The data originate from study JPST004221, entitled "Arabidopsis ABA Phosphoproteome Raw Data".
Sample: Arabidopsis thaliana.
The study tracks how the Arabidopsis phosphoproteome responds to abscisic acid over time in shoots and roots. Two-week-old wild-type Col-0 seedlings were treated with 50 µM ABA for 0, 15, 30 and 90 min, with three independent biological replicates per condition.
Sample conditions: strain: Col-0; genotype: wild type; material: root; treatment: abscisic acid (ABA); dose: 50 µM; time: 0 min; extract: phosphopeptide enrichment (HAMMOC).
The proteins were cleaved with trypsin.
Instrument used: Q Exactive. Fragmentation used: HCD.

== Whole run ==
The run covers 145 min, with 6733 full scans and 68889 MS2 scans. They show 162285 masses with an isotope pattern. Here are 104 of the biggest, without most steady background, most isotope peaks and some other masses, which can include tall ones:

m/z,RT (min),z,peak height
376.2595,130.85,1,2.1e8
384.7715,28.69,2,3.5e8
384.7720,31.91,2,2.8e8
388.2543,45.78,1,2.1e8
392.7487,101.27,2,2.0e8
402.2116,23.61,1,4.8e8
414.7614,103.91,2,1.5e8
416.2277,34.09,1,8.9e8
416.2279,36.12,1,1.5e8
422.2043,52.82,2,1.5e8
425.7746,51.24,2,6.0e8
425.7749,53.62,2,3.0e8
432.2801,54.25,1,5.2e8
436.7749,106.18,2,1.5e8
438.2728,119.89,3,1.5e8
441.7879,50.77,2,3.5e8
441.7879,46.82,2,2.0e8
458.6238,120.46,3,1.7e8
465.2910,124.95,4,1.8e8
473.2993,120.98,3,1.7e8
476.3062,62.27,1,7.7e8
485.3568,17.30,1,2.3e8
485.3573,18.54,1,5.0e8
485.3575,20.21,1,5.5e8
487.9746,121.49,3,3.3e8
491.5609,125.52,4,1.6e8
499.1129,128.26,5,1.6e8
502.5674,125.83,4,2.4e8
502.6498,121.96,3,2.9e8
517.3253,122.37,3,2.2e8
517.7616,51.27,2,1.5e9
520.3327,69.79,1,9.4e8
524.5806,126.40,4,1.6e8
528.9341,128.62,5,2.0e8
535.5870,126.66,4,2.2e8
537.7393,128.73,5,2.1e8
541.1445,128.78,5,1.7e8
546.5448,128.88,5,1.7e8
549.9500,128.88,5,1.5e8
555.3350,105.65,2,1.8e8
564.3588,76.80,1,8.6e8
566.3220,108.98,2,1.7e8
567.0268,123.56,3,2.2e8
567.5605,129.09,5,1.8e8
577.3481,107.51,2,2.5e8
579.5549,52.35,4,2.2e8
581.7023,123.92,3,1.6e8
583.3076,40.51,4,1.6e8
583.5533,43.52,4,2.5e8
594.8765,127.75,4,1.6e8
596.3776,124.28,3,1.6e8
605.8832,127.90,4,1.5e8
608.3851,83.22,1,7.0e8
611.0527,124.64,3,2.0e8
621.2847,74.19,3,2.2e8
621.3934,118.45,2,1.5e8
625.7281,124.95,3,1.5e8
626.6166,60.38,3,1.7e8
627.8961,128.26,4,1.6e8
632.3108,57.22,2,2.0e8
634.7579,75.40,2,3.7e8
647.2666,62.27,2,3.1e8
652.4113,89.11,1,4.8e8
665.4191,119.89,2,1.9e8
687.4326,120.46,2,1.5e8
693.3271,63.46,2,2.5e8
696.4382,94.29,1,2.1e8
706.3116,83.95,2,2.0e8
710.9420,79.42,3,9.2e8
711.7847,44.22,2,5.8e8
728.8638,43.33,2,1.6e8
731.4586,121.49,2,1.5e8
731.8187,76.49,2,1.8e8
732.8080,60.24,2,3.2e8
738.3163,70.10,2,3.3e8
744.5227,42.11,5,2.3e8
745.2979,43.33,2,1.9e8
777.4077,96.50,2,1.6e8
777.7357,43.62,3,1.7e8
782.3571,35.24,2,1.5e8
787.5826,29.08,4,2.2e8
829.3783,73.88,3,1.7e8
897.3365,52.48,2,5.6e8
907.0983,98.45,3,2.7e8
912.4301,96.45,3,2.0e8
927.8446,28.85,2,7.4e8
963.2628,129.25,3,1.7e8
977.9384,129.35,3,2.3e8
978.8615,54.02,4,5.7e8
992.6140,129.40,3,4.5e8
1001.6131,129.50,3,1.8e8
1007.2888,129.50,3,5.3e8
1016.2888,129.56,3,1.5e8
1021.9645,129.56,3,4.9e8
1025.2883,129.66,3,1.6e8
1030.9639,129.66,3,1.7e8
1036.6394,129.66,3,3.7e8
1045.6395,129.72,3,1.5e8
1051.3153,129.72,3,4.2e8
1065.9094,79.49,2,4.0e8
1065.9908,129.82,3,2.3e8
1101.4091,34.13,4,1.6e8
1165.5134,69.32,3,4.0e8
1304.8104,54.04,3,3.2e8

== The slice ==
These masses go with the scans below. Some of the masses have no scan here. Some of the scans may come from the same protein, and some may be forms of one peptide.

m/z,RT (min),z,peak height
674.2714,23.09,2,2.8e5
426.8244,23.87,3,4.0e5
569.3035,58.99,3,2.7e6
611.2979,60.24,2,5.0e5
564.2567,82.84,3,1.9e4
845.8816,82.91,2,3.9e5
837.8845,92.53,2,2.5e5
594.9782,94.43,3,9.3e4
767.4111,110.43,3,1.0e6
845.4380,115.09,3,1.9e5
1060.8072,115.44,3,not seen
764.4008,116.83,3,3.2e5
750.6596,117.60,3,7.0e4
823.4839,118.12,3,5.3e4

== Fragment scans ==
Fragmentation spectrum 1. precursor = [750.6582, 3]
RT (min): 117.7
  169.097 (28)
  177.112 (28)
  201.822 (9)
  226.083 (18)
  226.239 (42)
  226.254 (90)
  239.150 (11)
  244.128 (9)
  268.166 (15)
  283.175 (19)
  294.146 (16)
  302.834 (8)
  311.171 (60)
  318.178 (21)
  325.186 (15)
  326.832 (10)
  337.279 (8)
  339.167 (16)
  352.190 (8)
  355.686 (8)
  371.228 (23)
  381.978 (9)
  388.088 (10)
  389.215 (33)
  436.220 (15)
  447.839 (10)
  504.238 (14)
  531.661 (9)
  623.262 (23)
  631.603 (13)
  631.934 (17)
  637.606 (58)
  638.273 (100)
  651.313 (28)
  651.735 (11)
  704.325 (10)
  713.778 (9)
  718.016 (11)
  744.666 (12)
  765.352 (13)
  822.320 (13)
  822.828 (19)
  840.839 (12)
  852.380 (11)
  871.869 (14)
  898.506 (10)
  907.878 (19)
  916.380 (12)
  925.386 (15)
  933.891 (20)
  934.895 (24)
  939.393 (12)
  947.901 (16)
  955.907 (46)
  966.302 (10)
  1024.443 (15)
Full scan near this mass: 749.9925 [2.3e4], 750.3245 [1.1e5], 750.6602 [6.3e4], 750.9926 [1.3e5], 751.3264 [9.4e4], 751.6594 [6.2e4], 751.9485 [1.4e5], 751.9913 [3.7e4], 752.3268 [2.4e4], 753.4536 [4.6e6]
Peak identities: -
Candidates: unassigned

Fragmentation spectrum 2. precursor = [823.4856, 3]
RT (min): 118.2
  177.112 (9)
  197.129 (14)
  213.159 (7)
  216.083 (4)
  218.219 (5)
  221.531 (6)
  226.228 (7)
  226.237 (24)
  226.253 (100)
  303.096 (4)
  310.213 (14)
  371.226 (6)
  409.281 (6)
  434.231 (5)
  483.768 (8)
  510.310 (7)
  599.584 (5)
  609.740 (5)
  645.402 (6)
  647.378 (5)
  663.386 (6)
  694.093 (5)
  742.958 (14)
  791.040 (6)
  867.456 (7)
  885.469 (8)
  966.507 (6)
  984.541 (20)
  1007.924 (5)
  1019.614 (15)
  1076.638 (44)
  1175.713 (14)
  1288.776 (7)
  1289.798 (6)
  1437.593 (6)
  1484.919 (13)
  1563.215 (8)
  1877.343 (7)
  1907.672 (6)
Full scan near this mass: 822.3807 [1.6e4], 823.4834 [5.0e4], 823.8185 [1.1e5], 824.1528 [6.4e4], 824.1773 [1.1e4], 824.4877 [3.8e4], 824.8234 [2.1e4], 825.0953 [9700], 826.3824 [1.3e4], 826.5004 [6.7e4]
Peak identities: y9 = 1019.614 | y9²⁺ = 510.310 | y10 = 1076.638 | y11 = 1175.713 | y12 = 1288.776 | y14 = 1484.919 | y14²⁺ = 742.958 | b9 = 885.469 | b10 = 984.541 | b13²⁺ = 647.378 | b9-H2O = 867.456 | b9-H2O²⁺ = 434.231 | b10-H2O = 966.507 | b10-H2O²⁺ = 483.768 | internal-PVL = 310.213 | internal-VPVL = 409.281
Candidates:
1. EAKALGVDTVPVLVGPVSYLLLSK	90%
From: 5-methyltetrahydropteroyltriglutamate--homocysteine methyltransferase 1 (MS1, O50008)

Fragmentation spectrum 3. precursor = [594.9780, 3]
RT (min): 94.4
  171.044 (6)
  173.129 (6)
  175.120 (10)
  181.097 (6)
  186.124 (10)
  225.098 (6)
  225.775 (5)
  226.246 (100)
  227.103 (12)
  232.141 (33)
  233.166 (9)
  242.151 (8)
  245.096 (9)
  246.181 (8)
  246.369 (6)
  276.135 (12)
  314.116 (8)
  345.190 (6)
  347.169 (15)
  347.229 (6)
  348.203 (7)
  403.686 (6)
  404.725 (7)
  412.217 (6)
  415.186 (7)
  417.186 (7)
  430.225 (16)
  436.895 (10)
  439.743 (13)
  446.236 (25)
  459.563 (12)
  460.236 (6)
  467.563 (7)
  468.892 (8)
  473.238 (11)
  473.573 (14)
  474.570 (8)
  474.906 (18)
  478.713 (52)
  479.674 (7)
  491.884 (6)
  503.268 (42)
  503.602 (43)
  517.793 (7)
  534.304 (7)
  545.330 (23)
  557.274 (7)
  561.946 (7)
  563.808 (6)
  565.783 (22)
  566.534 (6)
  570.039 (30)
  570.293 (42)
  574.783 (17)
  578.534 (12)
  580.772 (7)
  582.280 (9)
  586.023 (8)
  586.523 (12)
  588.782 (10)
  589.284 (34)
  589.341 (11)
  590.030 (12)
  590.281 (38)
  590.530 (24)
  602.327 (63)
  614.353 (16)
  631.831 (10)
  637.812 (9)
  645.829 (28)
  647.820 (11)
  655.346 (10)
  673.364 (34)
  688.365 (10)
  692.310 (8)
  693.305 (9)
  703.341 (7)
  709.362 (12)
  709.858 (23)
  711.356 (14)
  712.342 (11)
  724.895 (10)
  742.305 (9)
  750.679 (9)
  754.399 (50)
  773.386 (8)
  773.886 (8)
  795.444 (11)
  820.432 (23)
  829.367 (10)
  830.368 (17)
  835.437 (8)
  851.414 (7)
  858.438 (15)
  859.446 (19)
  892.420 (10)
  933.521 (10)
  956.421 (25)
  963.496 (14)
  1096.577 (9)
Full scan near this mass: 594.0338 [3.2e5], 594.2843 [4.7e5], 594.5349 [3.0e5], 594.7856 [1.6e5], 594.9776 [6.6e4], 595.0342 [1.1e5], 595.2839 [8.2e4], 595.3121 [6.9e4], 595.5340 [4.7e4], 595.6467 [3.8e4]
Peak identities: y1 = 175.120 | y2 = 232.141 | y3 = 347.169 | y4 = 446.236 | y6 = 602.327 | y7 = 673.364 | y8 = 820.432 | y9 = 933.521 | y10 = 1096.577 | y14²⁺ = 754.399 | y14³⁺ = 503.268 | b3 = 276.135 | b9 = 963.496 | internal-PEGK = 412.217 | internal-PEGKYL = 688.365 | y14³⁺ isotope = 503.602
Candidates:
1. AGFPEGKYLFAGVVDGR	99%
From: 5-methyltetrahydropteroyltriglutamate--homocysteine methyltransferase 1 (MS1, O50008)

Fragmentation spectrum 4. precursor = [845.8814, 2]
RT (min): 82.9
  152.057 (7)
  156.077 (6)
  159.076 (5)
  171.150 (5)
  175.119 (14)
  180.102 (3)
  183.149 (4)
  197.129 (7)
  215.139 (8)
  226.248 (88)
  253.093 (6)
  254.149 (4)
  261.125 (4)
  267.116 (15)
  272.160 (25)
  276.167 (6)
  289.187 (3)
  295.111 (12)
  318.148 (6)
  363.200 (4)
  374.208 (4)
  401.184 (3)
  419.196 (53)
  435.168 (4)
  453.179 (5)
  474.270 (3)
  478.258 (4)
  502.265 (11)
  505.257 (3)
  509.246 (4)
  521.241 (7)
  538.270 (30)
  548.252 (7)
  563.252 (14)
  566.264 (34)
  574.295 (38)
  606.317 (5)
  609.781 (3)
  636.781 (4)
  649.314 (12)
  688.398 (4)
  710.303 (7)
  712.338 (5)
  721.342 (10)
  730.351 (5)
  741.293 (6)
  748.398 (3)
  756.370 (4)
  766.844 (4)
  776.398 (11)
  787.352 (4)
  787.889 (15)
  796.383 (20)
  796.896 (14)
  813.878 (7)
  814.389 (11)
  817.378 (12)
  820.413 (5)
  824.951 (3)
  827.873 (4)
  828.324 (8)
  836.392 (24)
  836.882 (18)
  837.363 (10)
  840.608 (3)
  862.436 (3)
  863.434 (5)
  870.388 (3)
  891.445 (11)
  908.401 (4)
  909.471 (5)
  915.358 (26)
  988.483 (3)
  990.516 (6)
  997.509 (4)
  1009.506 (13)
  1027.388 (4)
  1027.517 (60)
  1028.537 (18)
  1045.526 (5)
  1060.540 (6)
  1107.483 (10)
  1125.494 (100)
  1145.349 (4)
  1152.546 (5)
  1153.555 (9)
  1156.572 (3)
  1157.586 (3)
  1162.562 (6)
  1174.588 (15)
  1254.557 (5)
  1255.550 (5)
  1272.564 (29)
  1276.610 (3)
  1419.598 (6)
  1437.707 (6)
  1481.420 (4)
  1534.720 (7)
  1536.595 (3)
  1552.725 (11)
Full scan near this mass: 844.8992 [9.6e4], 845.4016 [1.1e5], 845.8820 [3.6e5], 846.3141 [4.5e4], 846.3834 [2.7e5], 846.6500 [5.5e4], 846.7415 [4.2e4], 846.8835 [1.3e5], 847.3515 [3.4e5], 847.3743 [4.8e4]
Peak identities: y1 = 175.119 | y2 = 276.167 | y3 = 363.200 | y5 = 574.295 | y6 = 741.293 | y7 = 828.324 | y8 = 915.358 | y10 = 1125.494 | y10²⁺ = 563.252 | y11 = 1272.564 | y11²⁺ = 636.781 | y12 = 1419.598 | y12²⁺ = 710.303 | y13²⁺ = 766.844 | b2 = 159.076 | b3 = 272.160 | b4 = 419.196 | b5 = 566.264 | b7 = 776.398 | b8 = 863.434 | y7-H3PO4 = 730.351 | y8-H3PO4 = 817.378 | y10-H3PO4 = 1027.517 | y10-H2O = 1107.483 | y11-H3PO4 = 1174.588 | y11-H2O = 1254.557 | b3-H2O = 254.149 | b4-H2O = 401.184 | b5-CH4SO = 502.265 | b5-H2O = 548.252 | a5 = 538.270 | parent-H3PO4²⁺ = 796.896 | parent-CH4SO²⁺ = 813.878 | parent-H2O²⁺ = 836.882 | parent-NH3²⁺ = 837.363 | internal-IM(+15.99) = 261.125 | internal-M(+15.99)F-CO = 267.116 | internal-M(+15.99)F = 295.111 | internal-GIM(+15.99) = 318.148 | y11-H2O isotope = 1255.550
Candidates:
1. TGIM(+15.99)FPISSS(+79.97)PNSTR	98%
From: Squamosa promoter-binding-like protein 13A (SPL13A, B9DI20)

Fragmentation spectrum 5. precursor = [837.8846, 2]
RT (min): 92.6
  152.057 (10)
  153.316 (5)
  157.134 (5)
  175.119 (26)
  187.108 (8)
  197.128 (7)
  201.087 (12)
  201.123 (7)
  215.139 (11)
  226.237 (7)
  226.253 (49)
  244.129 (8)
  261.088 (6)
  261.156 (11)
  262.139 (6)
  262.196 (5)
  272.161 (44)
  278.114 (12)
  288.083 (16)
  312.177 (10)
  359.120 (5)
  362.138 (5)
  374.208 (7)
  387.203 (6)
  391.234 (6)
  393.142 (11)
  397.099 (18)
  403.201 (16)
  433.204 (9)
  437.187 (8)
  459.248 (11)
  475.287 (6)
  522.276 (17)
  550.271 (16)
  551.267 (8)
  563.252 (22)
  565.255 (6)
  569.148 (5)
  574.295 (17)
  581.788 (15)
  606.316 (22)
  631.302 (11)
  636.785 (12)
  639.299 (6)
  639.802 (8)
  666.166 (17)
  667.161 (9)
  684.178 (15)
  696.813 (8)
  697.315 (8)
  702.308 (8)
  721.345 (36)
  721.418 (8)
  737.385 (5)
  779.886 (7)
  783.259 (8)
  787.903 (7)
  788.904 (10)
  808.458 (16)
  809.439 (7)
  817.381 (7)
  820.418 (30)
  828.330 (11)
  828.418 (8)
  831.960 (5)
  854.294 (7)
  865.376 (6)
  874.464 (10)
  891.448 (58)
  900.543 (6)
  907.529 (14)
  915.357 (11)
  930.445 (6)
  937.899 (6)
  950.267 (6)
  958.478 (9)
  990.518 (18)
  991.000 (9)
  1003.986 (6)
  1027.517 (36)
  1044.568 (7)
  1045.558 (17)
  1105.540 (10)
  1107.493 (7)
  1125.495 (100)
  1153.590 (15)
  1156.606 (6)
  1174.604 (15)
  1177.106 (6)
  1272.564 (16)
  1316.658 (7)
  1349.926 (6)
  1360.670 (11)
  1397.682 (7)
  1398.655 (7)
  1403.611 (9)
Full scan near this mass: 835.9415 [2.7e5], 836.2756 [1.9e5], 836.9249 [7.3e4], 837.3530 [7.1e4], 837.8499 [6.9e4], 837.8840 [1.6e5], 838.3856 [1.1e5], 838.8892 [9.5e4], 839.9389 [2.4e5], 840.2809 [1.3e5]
Relative to scan 4, this peptide measures about 15.99 Da lighter. The peaks in common include that scan's y1, y5, y7, y8, y10, y10²⁺, y11 and y11²⁺. Moved by the same mass, divided by the ion's charge: scan 4's b4 to 403.201, b5 to 550.271, y12 to 1403.611, y12²⁺ to 702.308.
Peak identities: y1 = 175.119 | y5 = 574.295 | y7 = 828.330 | y8 = 915.357 | y10 = 1125.495 | y10²⁺ = 563.252 | y11 = 1272.564 | y11²⁺ = 636.785 | y12 = 1403.611 | y12²⁺ = 702.308 | b3 = 272.161 | b4 = 403.201 | b5 = 550.271 | y8-H3PO4 = 817.381 | y10-H3PO4 = 1027.517 | y10-H2O = 1107.493 | a5 = 522.276
Candidates:
1. TGIMFPISSS(+79.97)PNSTR	75%
2. TGIMFPISS(+79.97)SPNSTR	15%
3. TGIMFPIS(+79.97)SSPNSTR	5%
The fragments leave the site open.
From: Squamosa promoter-binding-like protein 13A (SPL13A, B9DI20)

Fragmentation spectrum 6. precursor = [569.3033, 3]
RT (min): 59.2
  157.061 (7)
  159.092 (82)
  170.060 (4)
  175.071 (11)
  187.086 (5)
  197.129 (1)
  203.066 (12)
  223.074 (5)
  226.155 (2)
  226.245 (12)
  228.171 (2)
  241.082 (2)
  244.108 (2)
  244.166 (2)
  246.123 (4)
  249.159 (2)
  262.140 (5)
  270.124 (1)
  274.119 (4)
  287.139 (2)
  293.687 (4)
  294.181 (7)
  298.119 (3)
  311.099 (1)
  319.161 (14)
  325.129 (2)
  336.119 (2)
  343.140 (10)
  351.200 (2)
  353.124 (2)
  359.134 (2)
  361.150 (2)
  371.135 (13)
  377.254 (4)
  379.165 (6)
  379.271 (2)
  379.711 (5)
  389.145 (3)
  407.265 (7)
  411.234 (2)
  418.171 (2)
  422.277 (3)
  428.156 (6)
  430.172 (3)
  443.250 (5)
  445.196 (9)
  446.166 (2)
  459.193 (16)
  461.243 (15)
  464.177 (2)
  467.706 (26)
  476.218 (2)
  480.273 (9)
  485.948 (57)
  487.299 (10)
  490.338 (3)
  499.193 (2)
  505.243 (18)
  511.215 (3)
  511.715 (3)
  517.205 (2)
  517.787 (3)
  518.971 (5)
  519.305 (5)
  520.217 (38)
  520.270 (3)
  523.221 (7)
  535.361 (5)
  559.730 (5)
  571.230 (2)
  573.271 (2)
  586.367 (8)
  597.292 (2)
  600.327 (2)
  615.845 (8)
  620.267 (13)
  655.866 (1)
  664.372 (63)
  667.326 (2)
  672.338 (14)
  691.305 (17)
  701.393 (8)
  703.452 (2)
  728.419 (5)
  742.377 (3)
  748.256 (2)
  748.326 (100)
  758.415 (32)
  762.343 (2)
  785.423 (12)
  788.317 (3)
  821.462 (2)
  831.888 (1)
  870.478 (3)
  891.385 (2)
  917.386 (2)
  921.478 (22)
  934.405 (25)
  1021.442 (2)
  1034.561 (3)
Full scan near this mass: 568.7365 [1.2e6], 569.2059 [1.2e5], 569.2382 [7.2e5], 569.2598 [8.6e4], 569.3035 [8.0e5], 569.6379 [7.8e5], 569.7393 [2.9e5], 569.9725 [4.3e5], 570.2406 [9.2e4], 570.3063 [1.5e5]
Peak identities: y2 = 244.166 | y4 = 487.299 | y5 = 586.367 | y5²⁺ = 293.687 | y6 = 701.393 | y6²⁺ = 351.200 | y7 = 758.415 | y7²⁺ = 379.711 | y8 = 921.478 | y8²⁺ = 461.243 | y9 = 1034.561 | y9²⁺ = 517.787 | y11²⁺ = 615.845 | y12²⁺ = 664.372 | y12³⁺ = 443.250 | y13²⁺ = 728.419 | y13³⁺ = 485.948 | y14³⁺ = 518.971 | b3 = 379.165 | b4 = 476.218 | b5 = 573.271 | b5²⁺ = 287.139 | b6 = 672.338 | b7 = 785.423 | y2-H2O = 226.155 | b3-H2O = 361.150 | b4-NH3 = 459.193 | a2 = 223.074 | internal-PPV = 294.181 | internal-YGD = 336.119 | internal-PPVI = 407.265 | internal-VKPP = 422.277 | y14³⁺ isotope = 519.305
Candidates:
1. C(+47.98)VKPPVIYGDVSRPK	85%
From: 5-methyltetrahydropteroyltriglutamate--homocysteine methyltransferase 1 (MS1, O50008) (or a close relative)

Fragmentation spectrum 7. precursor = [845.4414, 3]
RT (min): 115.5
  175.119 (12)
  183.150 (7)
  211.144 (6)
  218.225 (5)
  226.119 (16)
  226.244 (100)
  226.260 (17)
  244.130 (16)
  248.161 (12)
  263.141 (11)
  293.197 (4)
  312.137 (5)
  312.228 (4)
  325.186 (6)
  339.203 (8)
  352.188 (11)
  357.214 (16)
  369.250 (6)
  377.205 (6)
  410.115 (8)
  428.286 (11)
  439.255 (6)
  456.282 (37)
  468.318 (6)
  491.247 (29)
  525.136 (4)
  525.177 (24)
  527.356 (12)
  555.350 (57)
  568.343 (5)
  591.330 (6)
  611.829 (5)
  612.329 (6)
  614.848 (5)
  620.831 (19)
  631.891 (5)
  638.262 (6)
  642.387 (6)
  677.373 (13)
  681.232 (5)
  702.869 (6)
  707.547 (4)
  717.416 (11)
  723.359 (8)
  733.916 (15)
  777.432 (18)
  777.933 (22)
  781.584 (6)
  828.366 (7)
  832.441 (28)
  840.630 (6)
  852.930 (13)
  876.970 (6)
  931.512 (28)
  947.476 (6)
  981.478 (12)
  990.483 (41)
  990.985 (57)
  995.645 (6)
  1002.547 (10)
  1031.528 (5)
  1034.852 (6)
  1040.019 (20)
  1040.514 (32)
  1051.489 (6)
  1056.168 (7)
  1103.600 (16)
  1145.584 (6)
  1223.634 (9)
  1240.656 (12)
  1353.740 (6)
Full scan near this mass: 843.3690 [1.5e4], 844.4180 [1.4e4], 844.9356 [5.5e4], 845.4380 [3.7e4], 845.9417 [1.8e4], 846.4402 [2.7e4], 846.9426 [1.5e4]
Peak identities: y2 = 248.161 | y3 = 377.205 | y4 = 491.247 | y6 = 717.416 | y7 = 832.441 | y8 = 931.512 | y9 = 1002.547 | y10 = 1103.600 | y11 = 1240.656 | y11²⁺ = 620.831 | y12 = 1353.740 | y12²⁺ = 677.373 | y13²⁺ = 733.916 | y14²⁺ = 777.432 | y15²⁺ = 852.930 | y18²⁺ = 990.483 | y19²⁺ = 1040.019 | b2 = 244.130 | b3 = 357.214 | b4 = 456.282 | b5 = 555.350 | b6 = 642.387 | y11-NH3 = 1223.634 | y11-H2O²⁺ = 611.829 | y18-H2O²⁺ = 981.478 | b2-H2O = 226.119 | b3-H2O = 339.203 | b4-NH3 = 439.255 | a4 = 428.286 | a5 = 527.356 | internal-LVV = 312.228 | y11-H2O²⁺ isotope = 612.329 | y14²⁺ isotope = 777.933 | y18²⁺ isotope = 990.985 | y19²⁺ isotope = 1040.514
Candidates:
1. DKLVVSTSC(+47.98)SLLHTAVDLINETK	90%
From: 5-methyltetrahydropteroyltriglutamate--homocysteine methyltransferase 1 (MS1, O50008) (or a close relative)

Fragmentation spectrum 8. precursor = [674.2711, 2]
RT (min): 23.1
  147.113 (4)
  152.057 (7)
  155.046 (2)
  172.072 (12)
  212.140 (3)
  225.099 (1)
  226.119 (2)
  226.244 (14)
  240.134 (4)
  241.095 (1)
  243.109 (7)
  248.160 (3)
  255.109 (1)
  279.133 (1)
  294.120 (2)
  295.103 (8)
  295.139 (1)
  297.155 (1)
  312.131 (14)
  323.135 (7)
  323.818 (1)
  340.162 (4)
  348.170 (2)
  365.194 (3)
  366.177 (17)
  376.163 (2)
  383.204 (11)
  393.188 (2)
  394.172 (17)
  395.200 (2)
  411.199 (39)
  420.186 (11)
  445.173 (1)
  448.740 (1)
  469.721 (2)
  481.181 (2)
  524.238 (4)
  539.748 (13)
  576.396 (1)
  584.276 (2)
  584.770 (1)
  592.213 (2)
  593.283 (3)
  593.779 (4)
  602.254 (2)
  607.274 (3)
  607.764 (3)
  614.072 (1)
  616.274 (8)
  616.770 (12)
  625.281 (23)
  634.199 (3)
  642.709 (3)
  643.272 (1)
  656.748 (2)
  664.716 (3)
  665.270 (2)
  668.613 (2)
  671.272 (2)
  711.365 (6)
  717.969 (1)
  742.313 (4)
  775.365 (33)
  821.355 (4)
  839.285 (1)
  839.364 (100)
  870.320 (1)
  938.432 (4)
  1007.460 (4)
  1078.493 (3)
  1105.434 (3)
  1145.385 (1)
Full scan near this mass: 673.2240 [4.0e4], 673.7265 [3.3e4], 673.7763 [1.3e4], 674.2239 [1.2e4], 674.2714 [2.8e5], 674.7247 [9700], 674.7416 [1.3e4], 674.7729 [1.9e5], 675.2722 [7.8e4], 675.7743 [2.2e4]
Peak identities: y1 = 147.113 | y2 = 248.160 | y3 = 395.200 | y4 = 524.238 | y5 = 671.272 | y6 = 742.313 | y7 = 839.364 | y7²⁺ = 420.186 | y8 = 938.432 | y8²⁺ = 469.721 | y9 = 1105.434 | b2 = 172.072 | b3 = 243.109 | y5-CH4SO = 607.274 | y7-CH4SO = 775.365 | y7-H2O = 821.355 | y9-H3PO4 = 1007.460 | y10-H3PO4 = 1078.493 | y10-H3PO4²⁺ = 539.748 | b2-NH3 = 155.046 | b3-H2O = 225.099 | b4-H3PO4 = 312.131 | b5-H3PO4 = 411.199 | parent-H3PO4²⁺ = 625.281 | parent-H2O²⁺ = 665.270 | internal-PAM(+15.99)E = 445.173 | internal-PAM(+15.99)EM(+15.99) = 592.213
Candidates:
1. GNAS(+79.97)VPAM(+15.99)EM(+15.99)TK	99%
From: 5-methyltetrahydropteroyltriglutamate--homocysteine methyltransferase 1 (MS1, O50008) (or a close relative)

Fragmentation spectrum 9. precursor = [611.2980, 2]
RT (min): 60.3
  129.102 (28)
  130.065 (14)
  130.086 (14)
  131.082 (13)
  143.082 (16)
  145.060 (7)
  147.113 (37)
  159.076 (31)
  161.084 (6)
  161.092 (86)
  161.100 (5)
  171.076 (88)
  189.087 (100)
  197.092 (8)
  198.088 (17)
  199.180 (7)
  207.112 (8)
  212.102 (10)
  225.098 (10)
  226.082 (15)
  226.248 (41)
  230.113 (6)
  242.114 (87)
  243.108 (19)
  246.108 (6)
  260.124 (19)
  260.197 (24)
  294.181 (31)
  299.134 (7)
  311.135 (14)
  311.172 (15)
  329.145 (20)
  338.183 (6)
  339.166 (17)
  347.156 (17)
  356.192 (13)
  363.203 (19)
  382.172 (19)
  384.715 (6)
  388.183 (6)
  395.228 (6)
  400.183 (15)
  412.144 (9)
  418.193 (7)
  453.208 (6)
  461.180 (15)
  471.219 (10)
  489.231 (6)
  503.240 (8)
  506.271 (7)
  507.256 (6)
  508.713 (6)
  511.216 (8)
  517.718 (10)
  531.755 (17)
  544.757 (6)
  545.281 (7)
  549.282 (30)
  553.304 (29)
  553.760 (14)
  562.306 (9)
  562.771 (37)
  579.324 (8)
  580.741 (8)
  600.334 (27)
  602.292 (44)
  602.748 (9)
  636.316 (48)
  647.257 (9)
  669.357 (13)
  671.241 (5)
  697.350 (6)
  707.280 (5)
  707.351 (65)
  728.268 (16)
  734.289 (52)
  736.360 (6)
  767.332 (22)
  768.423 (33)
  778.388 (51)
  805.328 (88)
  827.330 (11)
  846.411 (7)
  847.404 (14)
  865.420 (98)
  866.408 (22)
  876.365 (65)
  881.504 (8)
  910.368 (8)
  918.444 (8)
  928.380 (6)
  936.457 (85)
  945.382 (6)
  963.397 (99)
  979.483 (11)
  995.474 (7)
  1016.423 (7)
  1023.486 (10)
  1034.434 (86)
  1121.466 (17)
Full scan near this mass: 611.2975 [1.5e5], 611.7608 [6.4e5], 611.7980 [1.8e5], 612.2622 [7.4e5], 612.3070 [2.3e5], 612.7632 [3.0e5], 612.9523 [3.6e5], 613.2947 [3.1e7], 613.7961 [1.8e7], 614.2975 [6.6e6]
Peak identities: y1 = 147.113 | y2 = 260.197 | y5 = 600.334 | y6 = 767.332 | y7 = 866.408 | y8 = 979.483 | b2 = 243.108 | b3 = 356.192 | y1-H2O = 129.102 | y1-NH3 = 130.086 | y6-H3PO4 = 669.357 | y7-H3PO4 = 768.423 | y7-H3PO4²⁺ = 384.715 | y8-H3PO4 = 881.504 | b2-H2O = 225.098 | b2-NH3 = 226.082 | b3-H2O = 338.183 | b3-NH3 = 339.166 | parent-H3PO4²⁺ = 562.306 | parent-H2O²⁺ = 602.292
Candidates:
1. QNIVS(+79.97)PQDLK	99%
From: PHD-finger and DNA binding domain-containing protein (At5g12400, F4K0Y2)

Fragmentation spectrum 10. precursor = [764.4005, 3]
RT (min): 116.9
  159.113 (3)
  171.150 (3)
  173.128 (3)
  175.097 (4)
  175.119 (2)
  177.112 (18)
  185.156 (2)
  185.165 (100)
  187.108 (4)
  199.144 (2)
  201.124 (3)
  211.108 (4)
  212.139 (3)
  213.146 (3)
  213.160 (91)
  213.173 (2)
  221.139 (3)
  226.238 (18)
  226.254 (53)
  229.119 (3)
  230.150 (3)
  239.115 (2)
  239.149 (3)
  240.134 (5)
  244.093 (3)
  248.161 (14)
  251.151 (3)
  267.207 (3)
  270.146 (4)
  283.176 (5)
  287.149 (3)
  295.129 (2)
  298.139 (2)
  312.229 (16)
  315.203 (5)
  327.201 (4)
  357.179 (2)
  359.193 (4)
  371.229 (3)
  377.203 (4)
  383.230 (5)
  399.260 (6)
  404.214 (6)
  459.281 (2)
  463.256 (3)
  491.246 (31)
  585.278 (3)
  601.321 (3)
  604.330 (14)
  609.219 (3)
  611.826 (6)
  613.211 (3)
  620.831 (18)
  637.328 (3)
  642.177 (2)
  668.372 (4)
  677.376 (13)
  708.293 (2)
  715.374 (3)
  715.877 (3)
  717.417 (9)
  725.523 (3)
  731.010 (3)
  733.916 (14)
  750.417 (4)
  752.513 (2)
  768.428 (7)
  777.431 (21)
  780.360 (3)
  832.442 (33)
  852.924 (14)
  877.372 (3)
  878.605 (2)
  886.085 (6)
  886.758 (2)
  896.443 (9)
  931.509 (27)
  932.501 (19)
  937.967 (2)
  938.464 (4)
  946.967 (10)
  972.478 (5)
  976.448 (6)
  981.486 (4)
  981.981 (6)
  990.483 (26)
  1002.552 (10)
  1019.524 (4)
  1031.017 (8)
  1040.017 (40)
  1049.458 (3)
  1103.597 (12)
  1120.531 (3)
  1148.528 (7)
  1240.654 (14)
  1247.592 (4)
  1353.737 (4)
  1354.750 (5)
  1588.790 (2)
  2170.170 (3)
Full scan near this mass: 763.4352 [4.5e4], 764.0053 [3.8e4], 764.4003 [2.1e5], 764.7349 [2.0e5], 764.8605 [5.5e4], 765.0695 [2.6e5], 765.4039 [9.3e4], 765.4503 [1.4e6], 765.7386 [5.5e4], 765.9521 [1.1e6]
Compared with scan 7, this peptide measures about 243.12 Da lighter. The peaks in common include that scan's y11²⁺, y12, y12²⁺, y13²⁺, y14²⁺, y15²⁺, y18²⁺ and y19²⁺. Moved by the same mass: that scan's b4 to 213.160 (b2 here), b5 to 312.229 (b3 here), b6 to 399.260 (b4 here).
Peak identities: y2 = 248.161 | y3 = 377.203 | y4 = 491.246 | y5 = 604.330 | y6 = 717.417 | y7 = 832.442 | y8 = 931.509 | y9 = 1002.552 | y10 = 1103.597 | y11 = 1240.654 | y11²⁺ = 620.831 | y12 = 1353.737 | y12²⁺ = 677.376 | y13²⁺ = 733.916 | y14²⁺ = 777.431 | y15²⁺ = 852.924 | y16²⁺ = 896.443 | y17²⁺ = 946.967 | y18²⁺ = 990.483 | y19²⁺ = 1040.017 | b2 = 213.160 | b3 = 312.229 | b4 = 399.260 | y2-H2O = 230.150 | y3-H2O = 359.193 | y11-H2O²⁺ = 611.826 | y12-H2O²⁺ = 668.372 | y14-H2O²⁺ = 768.428 | y17-H2O²⁺ = 937.967 | y18-H2O²⁺ = 981.486 | y19-H2O²⁺ = 1031.017 | a2 = 185.165 | internal-VS-CO = 159.113 | internal-VV-CO = 171.150 | internal-SL-CO = 173.128 | internal-VS = 187.108 | internal-VV = 199.144 | internal-SL = 201.124 | internal-DL = 229.119 | internal-HT = 239.115 | internal-NE = 244.093 | internal-LH = 251.151 | internal-INE = 357.179 | y17-H2O²⁺ isotope = 938.464 | y18-H2O²⁺ isotope = 981.981 | y12 isotope = 1354.750
Candidates:
1. LVVSTSC(+47.98)SLLHTAVDLINETK	90%
From: 5-methyltetrahydropteroyltriglutamate--homocysteine methyltransferase 1 (MS1, O50008) (or a close relative)

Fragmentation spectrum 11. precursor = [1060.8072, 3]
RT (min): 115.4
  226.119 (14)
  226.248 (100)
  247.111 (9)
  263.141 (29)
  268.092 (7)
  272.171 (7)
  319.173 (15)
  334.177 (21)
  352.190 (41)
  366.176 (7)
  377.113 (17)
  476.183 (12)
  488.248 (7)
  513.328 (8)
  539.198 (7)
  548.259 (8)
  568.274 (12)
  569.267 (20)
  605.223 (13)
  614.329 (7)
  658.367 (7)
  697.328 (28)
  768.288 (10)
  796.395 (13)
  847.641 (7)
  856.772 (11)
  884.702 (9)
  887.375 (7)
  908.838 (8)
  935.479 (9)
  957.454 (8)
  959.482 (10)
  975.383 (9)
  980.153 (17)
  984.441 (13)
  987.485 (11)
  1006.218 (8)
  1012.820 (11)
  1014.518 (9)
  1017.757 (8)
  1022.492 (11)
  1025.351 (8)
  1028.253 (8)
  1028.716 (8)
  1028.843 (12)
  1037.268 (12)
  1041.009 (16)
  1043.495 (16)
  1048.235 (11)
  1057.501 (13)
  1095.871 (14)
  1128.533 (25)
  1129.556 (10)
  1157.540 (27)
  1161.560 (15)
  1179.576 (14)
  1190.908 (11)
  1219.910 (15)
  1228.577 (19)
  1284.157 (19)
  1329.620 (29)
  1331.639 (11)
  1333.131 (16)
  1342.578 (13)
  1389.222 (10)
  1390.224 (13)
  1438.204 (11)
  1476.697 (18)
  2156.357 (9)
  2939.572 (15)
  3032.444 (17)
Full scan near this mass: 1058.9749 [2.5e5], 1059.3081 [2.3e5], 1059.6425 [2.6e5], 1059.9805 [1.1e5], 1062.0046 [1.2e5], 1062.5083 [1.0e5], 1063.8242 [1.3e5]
Peak identities: y3 = 319.173 | y5 = 569.267 | y6 = 697.328 | y7 = 796.395 | y9 = 1043.495 | y10 = 1157.540 | y11 = 1228.577 | y12 = 1329.620 | y13 = 1476.697 | b3 = 377.113 | b4 = 476.183 | b5 = 605.223 | b6 = 768.288 | b11 = 1342.578
Candidates:
1. NDM(+15.99)VEYFGEQLSGFAFTANGW(+3.99)VQSYGSR	90%
From: 5-methyltetrahydropteroyltriglutamate--homocysteine methyltransferase 1 (MS1, O50008) (or a close relative)

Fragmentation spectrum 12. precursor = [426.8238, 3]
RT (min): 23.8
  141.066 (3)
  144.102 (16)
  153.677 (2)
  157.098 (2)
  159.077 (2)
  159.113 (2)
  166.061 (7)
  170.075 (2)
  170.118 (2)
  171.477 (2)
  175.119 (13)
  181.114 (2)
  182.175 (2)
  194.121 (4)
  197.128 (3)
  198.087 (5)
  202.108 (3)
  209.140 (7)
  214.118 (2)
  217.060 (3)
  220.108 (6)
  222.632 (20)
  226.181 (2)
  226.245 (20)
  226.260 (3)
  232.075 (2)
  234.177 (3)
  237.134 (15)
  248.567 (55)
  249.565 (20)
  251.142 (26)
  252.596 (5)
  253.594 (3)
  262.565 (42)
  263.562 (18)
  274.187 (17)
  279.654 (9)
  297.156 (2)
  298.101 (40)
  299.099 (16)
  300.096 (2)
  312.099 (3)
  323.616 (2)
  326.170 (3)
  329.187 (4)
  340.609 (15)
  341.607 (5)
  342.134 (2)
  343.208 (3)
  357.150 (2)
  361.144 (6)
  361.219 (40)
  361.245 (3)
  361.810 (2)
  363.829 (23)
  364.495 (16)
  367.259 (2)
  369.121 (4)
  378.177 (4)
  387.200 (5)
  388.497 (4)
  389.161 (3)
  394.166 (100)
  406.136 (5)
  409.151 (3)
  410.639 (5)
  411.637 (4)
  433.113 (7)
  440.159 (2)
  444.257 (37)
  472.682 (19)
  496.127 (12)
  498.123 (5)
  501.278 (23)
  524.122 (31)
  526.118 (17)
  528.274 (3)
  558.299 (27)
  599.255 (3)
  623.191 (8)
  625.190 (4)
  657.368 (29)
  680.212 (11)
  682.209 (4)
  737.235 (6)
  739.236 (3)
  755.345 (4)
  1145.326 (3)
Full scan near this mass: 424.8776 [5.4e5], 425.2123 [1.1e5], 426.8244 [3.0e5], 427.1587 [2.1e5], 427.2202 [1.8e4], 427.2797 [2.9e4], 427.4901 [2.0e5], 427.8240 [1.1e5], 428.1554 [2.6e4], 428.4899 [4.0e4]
Peak identities: -
Candidates: unassigned

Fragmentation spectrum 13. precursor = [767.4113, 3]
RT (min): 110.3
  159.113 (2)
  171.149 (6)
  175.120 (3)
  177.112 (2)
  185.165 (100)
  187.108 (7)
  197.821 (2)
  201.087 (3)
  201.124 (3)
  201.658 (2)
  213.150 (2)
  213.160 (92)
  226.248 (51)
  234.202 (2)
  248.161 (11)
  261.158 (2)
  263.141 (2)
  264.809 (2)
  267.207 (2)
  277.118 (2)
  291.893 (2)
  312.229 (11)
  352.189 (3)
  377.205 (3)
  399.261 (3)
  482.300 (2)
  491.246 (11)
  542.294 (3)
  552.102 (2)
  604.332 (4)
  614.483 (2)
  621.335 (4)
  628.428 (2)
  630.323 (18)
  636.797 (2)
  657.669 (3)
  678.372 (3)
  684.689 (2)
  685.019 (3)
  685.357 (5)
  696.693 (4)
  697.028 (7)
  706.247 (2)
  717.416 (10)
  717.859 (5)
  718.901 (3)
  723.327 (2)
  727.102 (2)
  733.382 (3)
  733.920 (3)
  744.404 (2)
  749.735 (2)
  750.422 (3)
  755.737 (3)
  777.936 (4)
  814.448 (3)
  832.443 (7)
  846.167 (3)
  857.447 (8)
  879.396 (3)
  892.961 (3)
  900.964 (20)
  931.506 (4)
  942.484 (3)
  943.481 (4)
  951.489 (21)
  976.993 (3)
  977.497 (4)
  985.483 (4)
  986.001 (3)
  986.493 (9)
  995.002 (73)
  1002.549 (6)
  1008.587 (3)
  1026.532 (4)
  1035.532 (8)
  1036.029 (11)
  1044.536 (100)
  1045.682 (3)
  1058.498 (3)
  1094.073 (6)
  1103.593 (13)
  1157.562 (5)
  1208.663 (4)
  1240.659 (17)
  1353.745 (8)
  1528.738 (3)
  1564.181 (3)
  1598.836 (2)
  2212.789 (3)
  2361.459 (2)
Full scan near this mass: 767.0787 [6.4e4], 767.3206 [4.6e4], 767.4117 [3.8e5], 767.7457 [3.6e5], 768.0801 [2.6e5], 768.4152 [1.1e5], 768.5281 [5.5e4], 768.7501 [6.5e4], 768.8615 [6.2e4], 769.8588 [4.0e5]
Compared with scan 10, this peptide measures about 9.03 Da heavier. Shared peaks include that scan's y6, y7, y8, y9, y10, y11, y12 and y13²⁺. Moved by the same mass, divided by the ion's charge: scan 10's y15²⁺ to 857.447, y16²⁺ to 900.964, y17²⁺ to 951.489, y18²⁺ to 995.002, y19²⁺ to 1044.536.
Peak identities: y2 = 248.161 | y3 = 377.205 | y4 = 491.246 | y5 = 604.332 | y6 = 717.416 | y7 = 832.443 | y8 = 931.506 | y9 = 1002.549 | y10 = 1103.593 | y11 = 1240.659 | y12 = 1353.745 | y13²⁺ = 733.920 | y15²⁺ = 857.447 | y16²⁺ = 900.964 | y17²⁺ = 951.489 | y18²⁺ = 995.002 | y19²⁺ = 1044.536 | y19³⁺ = 696.693 | y20²⁺ = 1094.073 | b2 = 213.160 | b3 = 312.229 | b4 = 399.261 | b13²⁺ = 685.357 | y17-H2O²⁺ = 942.484 | y18-H2O²⁺ = 986.001 | y18-NH3²⁺ = 986.493 | y19-H2O²⁺ = 1035.532 | y19-NH3²⁺ = 1036.029 | b5-H2O = 482.300 | a2 = 185.165 | internal-VS-CO = 159.113 | internal-VS = 187.108 | internal-SL = 201.124 | y19³⁺ isotope = 697.028
Candidates:
1. LVVSTSC(+57.02)SLLHTAVDLINETK	99%
From: 5-methyltetrahydropteroyltriglutamate--homocysteine methyltransferase 1 (MS1, O50008) (or a close relative)

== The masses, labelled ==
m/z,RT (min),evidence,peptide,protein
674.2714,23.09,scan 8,GNAS(+79.97)VPAM(+15.99)EM(+15.99)TK,MS1 (or a close relative)
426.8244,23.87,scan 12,unknown,-
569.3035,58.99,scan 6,C(+47.98)VKPPVIYGDVSRPK,MS1 (or a close relative)
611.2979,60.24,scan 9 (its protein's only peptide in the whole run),QNIVS(+79.97)PQDLK,PHD-finger and DNA binding domain-containing protein (F4K0Y2) (rests on one peptide)
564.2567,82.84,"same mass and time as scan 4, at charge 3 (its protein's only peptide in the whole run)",TGIM(+15.99)FPISSS(+79.97)PNSTR,SPL13A (rests on one peptide)
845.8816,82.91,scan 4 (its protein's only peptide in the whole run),TGIM(+15.99)FPISSS(+79.97)PNSTR,SPL13A (rests on one peptide)
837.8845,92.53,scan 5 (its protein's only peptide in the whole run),TGIMFPISSS(+79.97)PNSTR (site uncertain),SPL13A (rests on one peptide)
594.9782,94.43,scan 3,AGFPEGKYLFAGVVDGR,MS1
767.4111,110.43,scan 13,LVVSTSC(+57.02)SLLHTAVDLINETK,MS1 (or a close relative)
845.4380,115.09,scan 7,DKLVVSTSC(+47.98)SLLHTAVDLINETK,MS1 (or a close relative)
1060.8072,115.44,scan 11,NDM(+15.99)VEYFGEQLSGFAFTANGW(+3.99)VQSYGSR,MS1 (or a close relative)
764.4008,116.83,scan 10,LVVSTSC(+47.98)SLLHTAVDLINETK,MS1 (or a close relative)
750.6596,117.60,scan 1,unknown,-
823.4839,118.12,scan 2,EAKALGVDTVPVLVGPVSYLLLSK,MS1

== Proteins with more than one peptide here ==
- Scans 2, 3, 6, 7, 8, 10, 11 and 13: 7 peptides of 5-methyltetrahydropteroyltriglutamate--homocysteine methyltransferase 1 (MS1, O50008). These scans cover residues 100-111, 143-166, 280-296, 320-342 and 494-536 of its 765 residues. 5 of the peptides could also come from a close relative.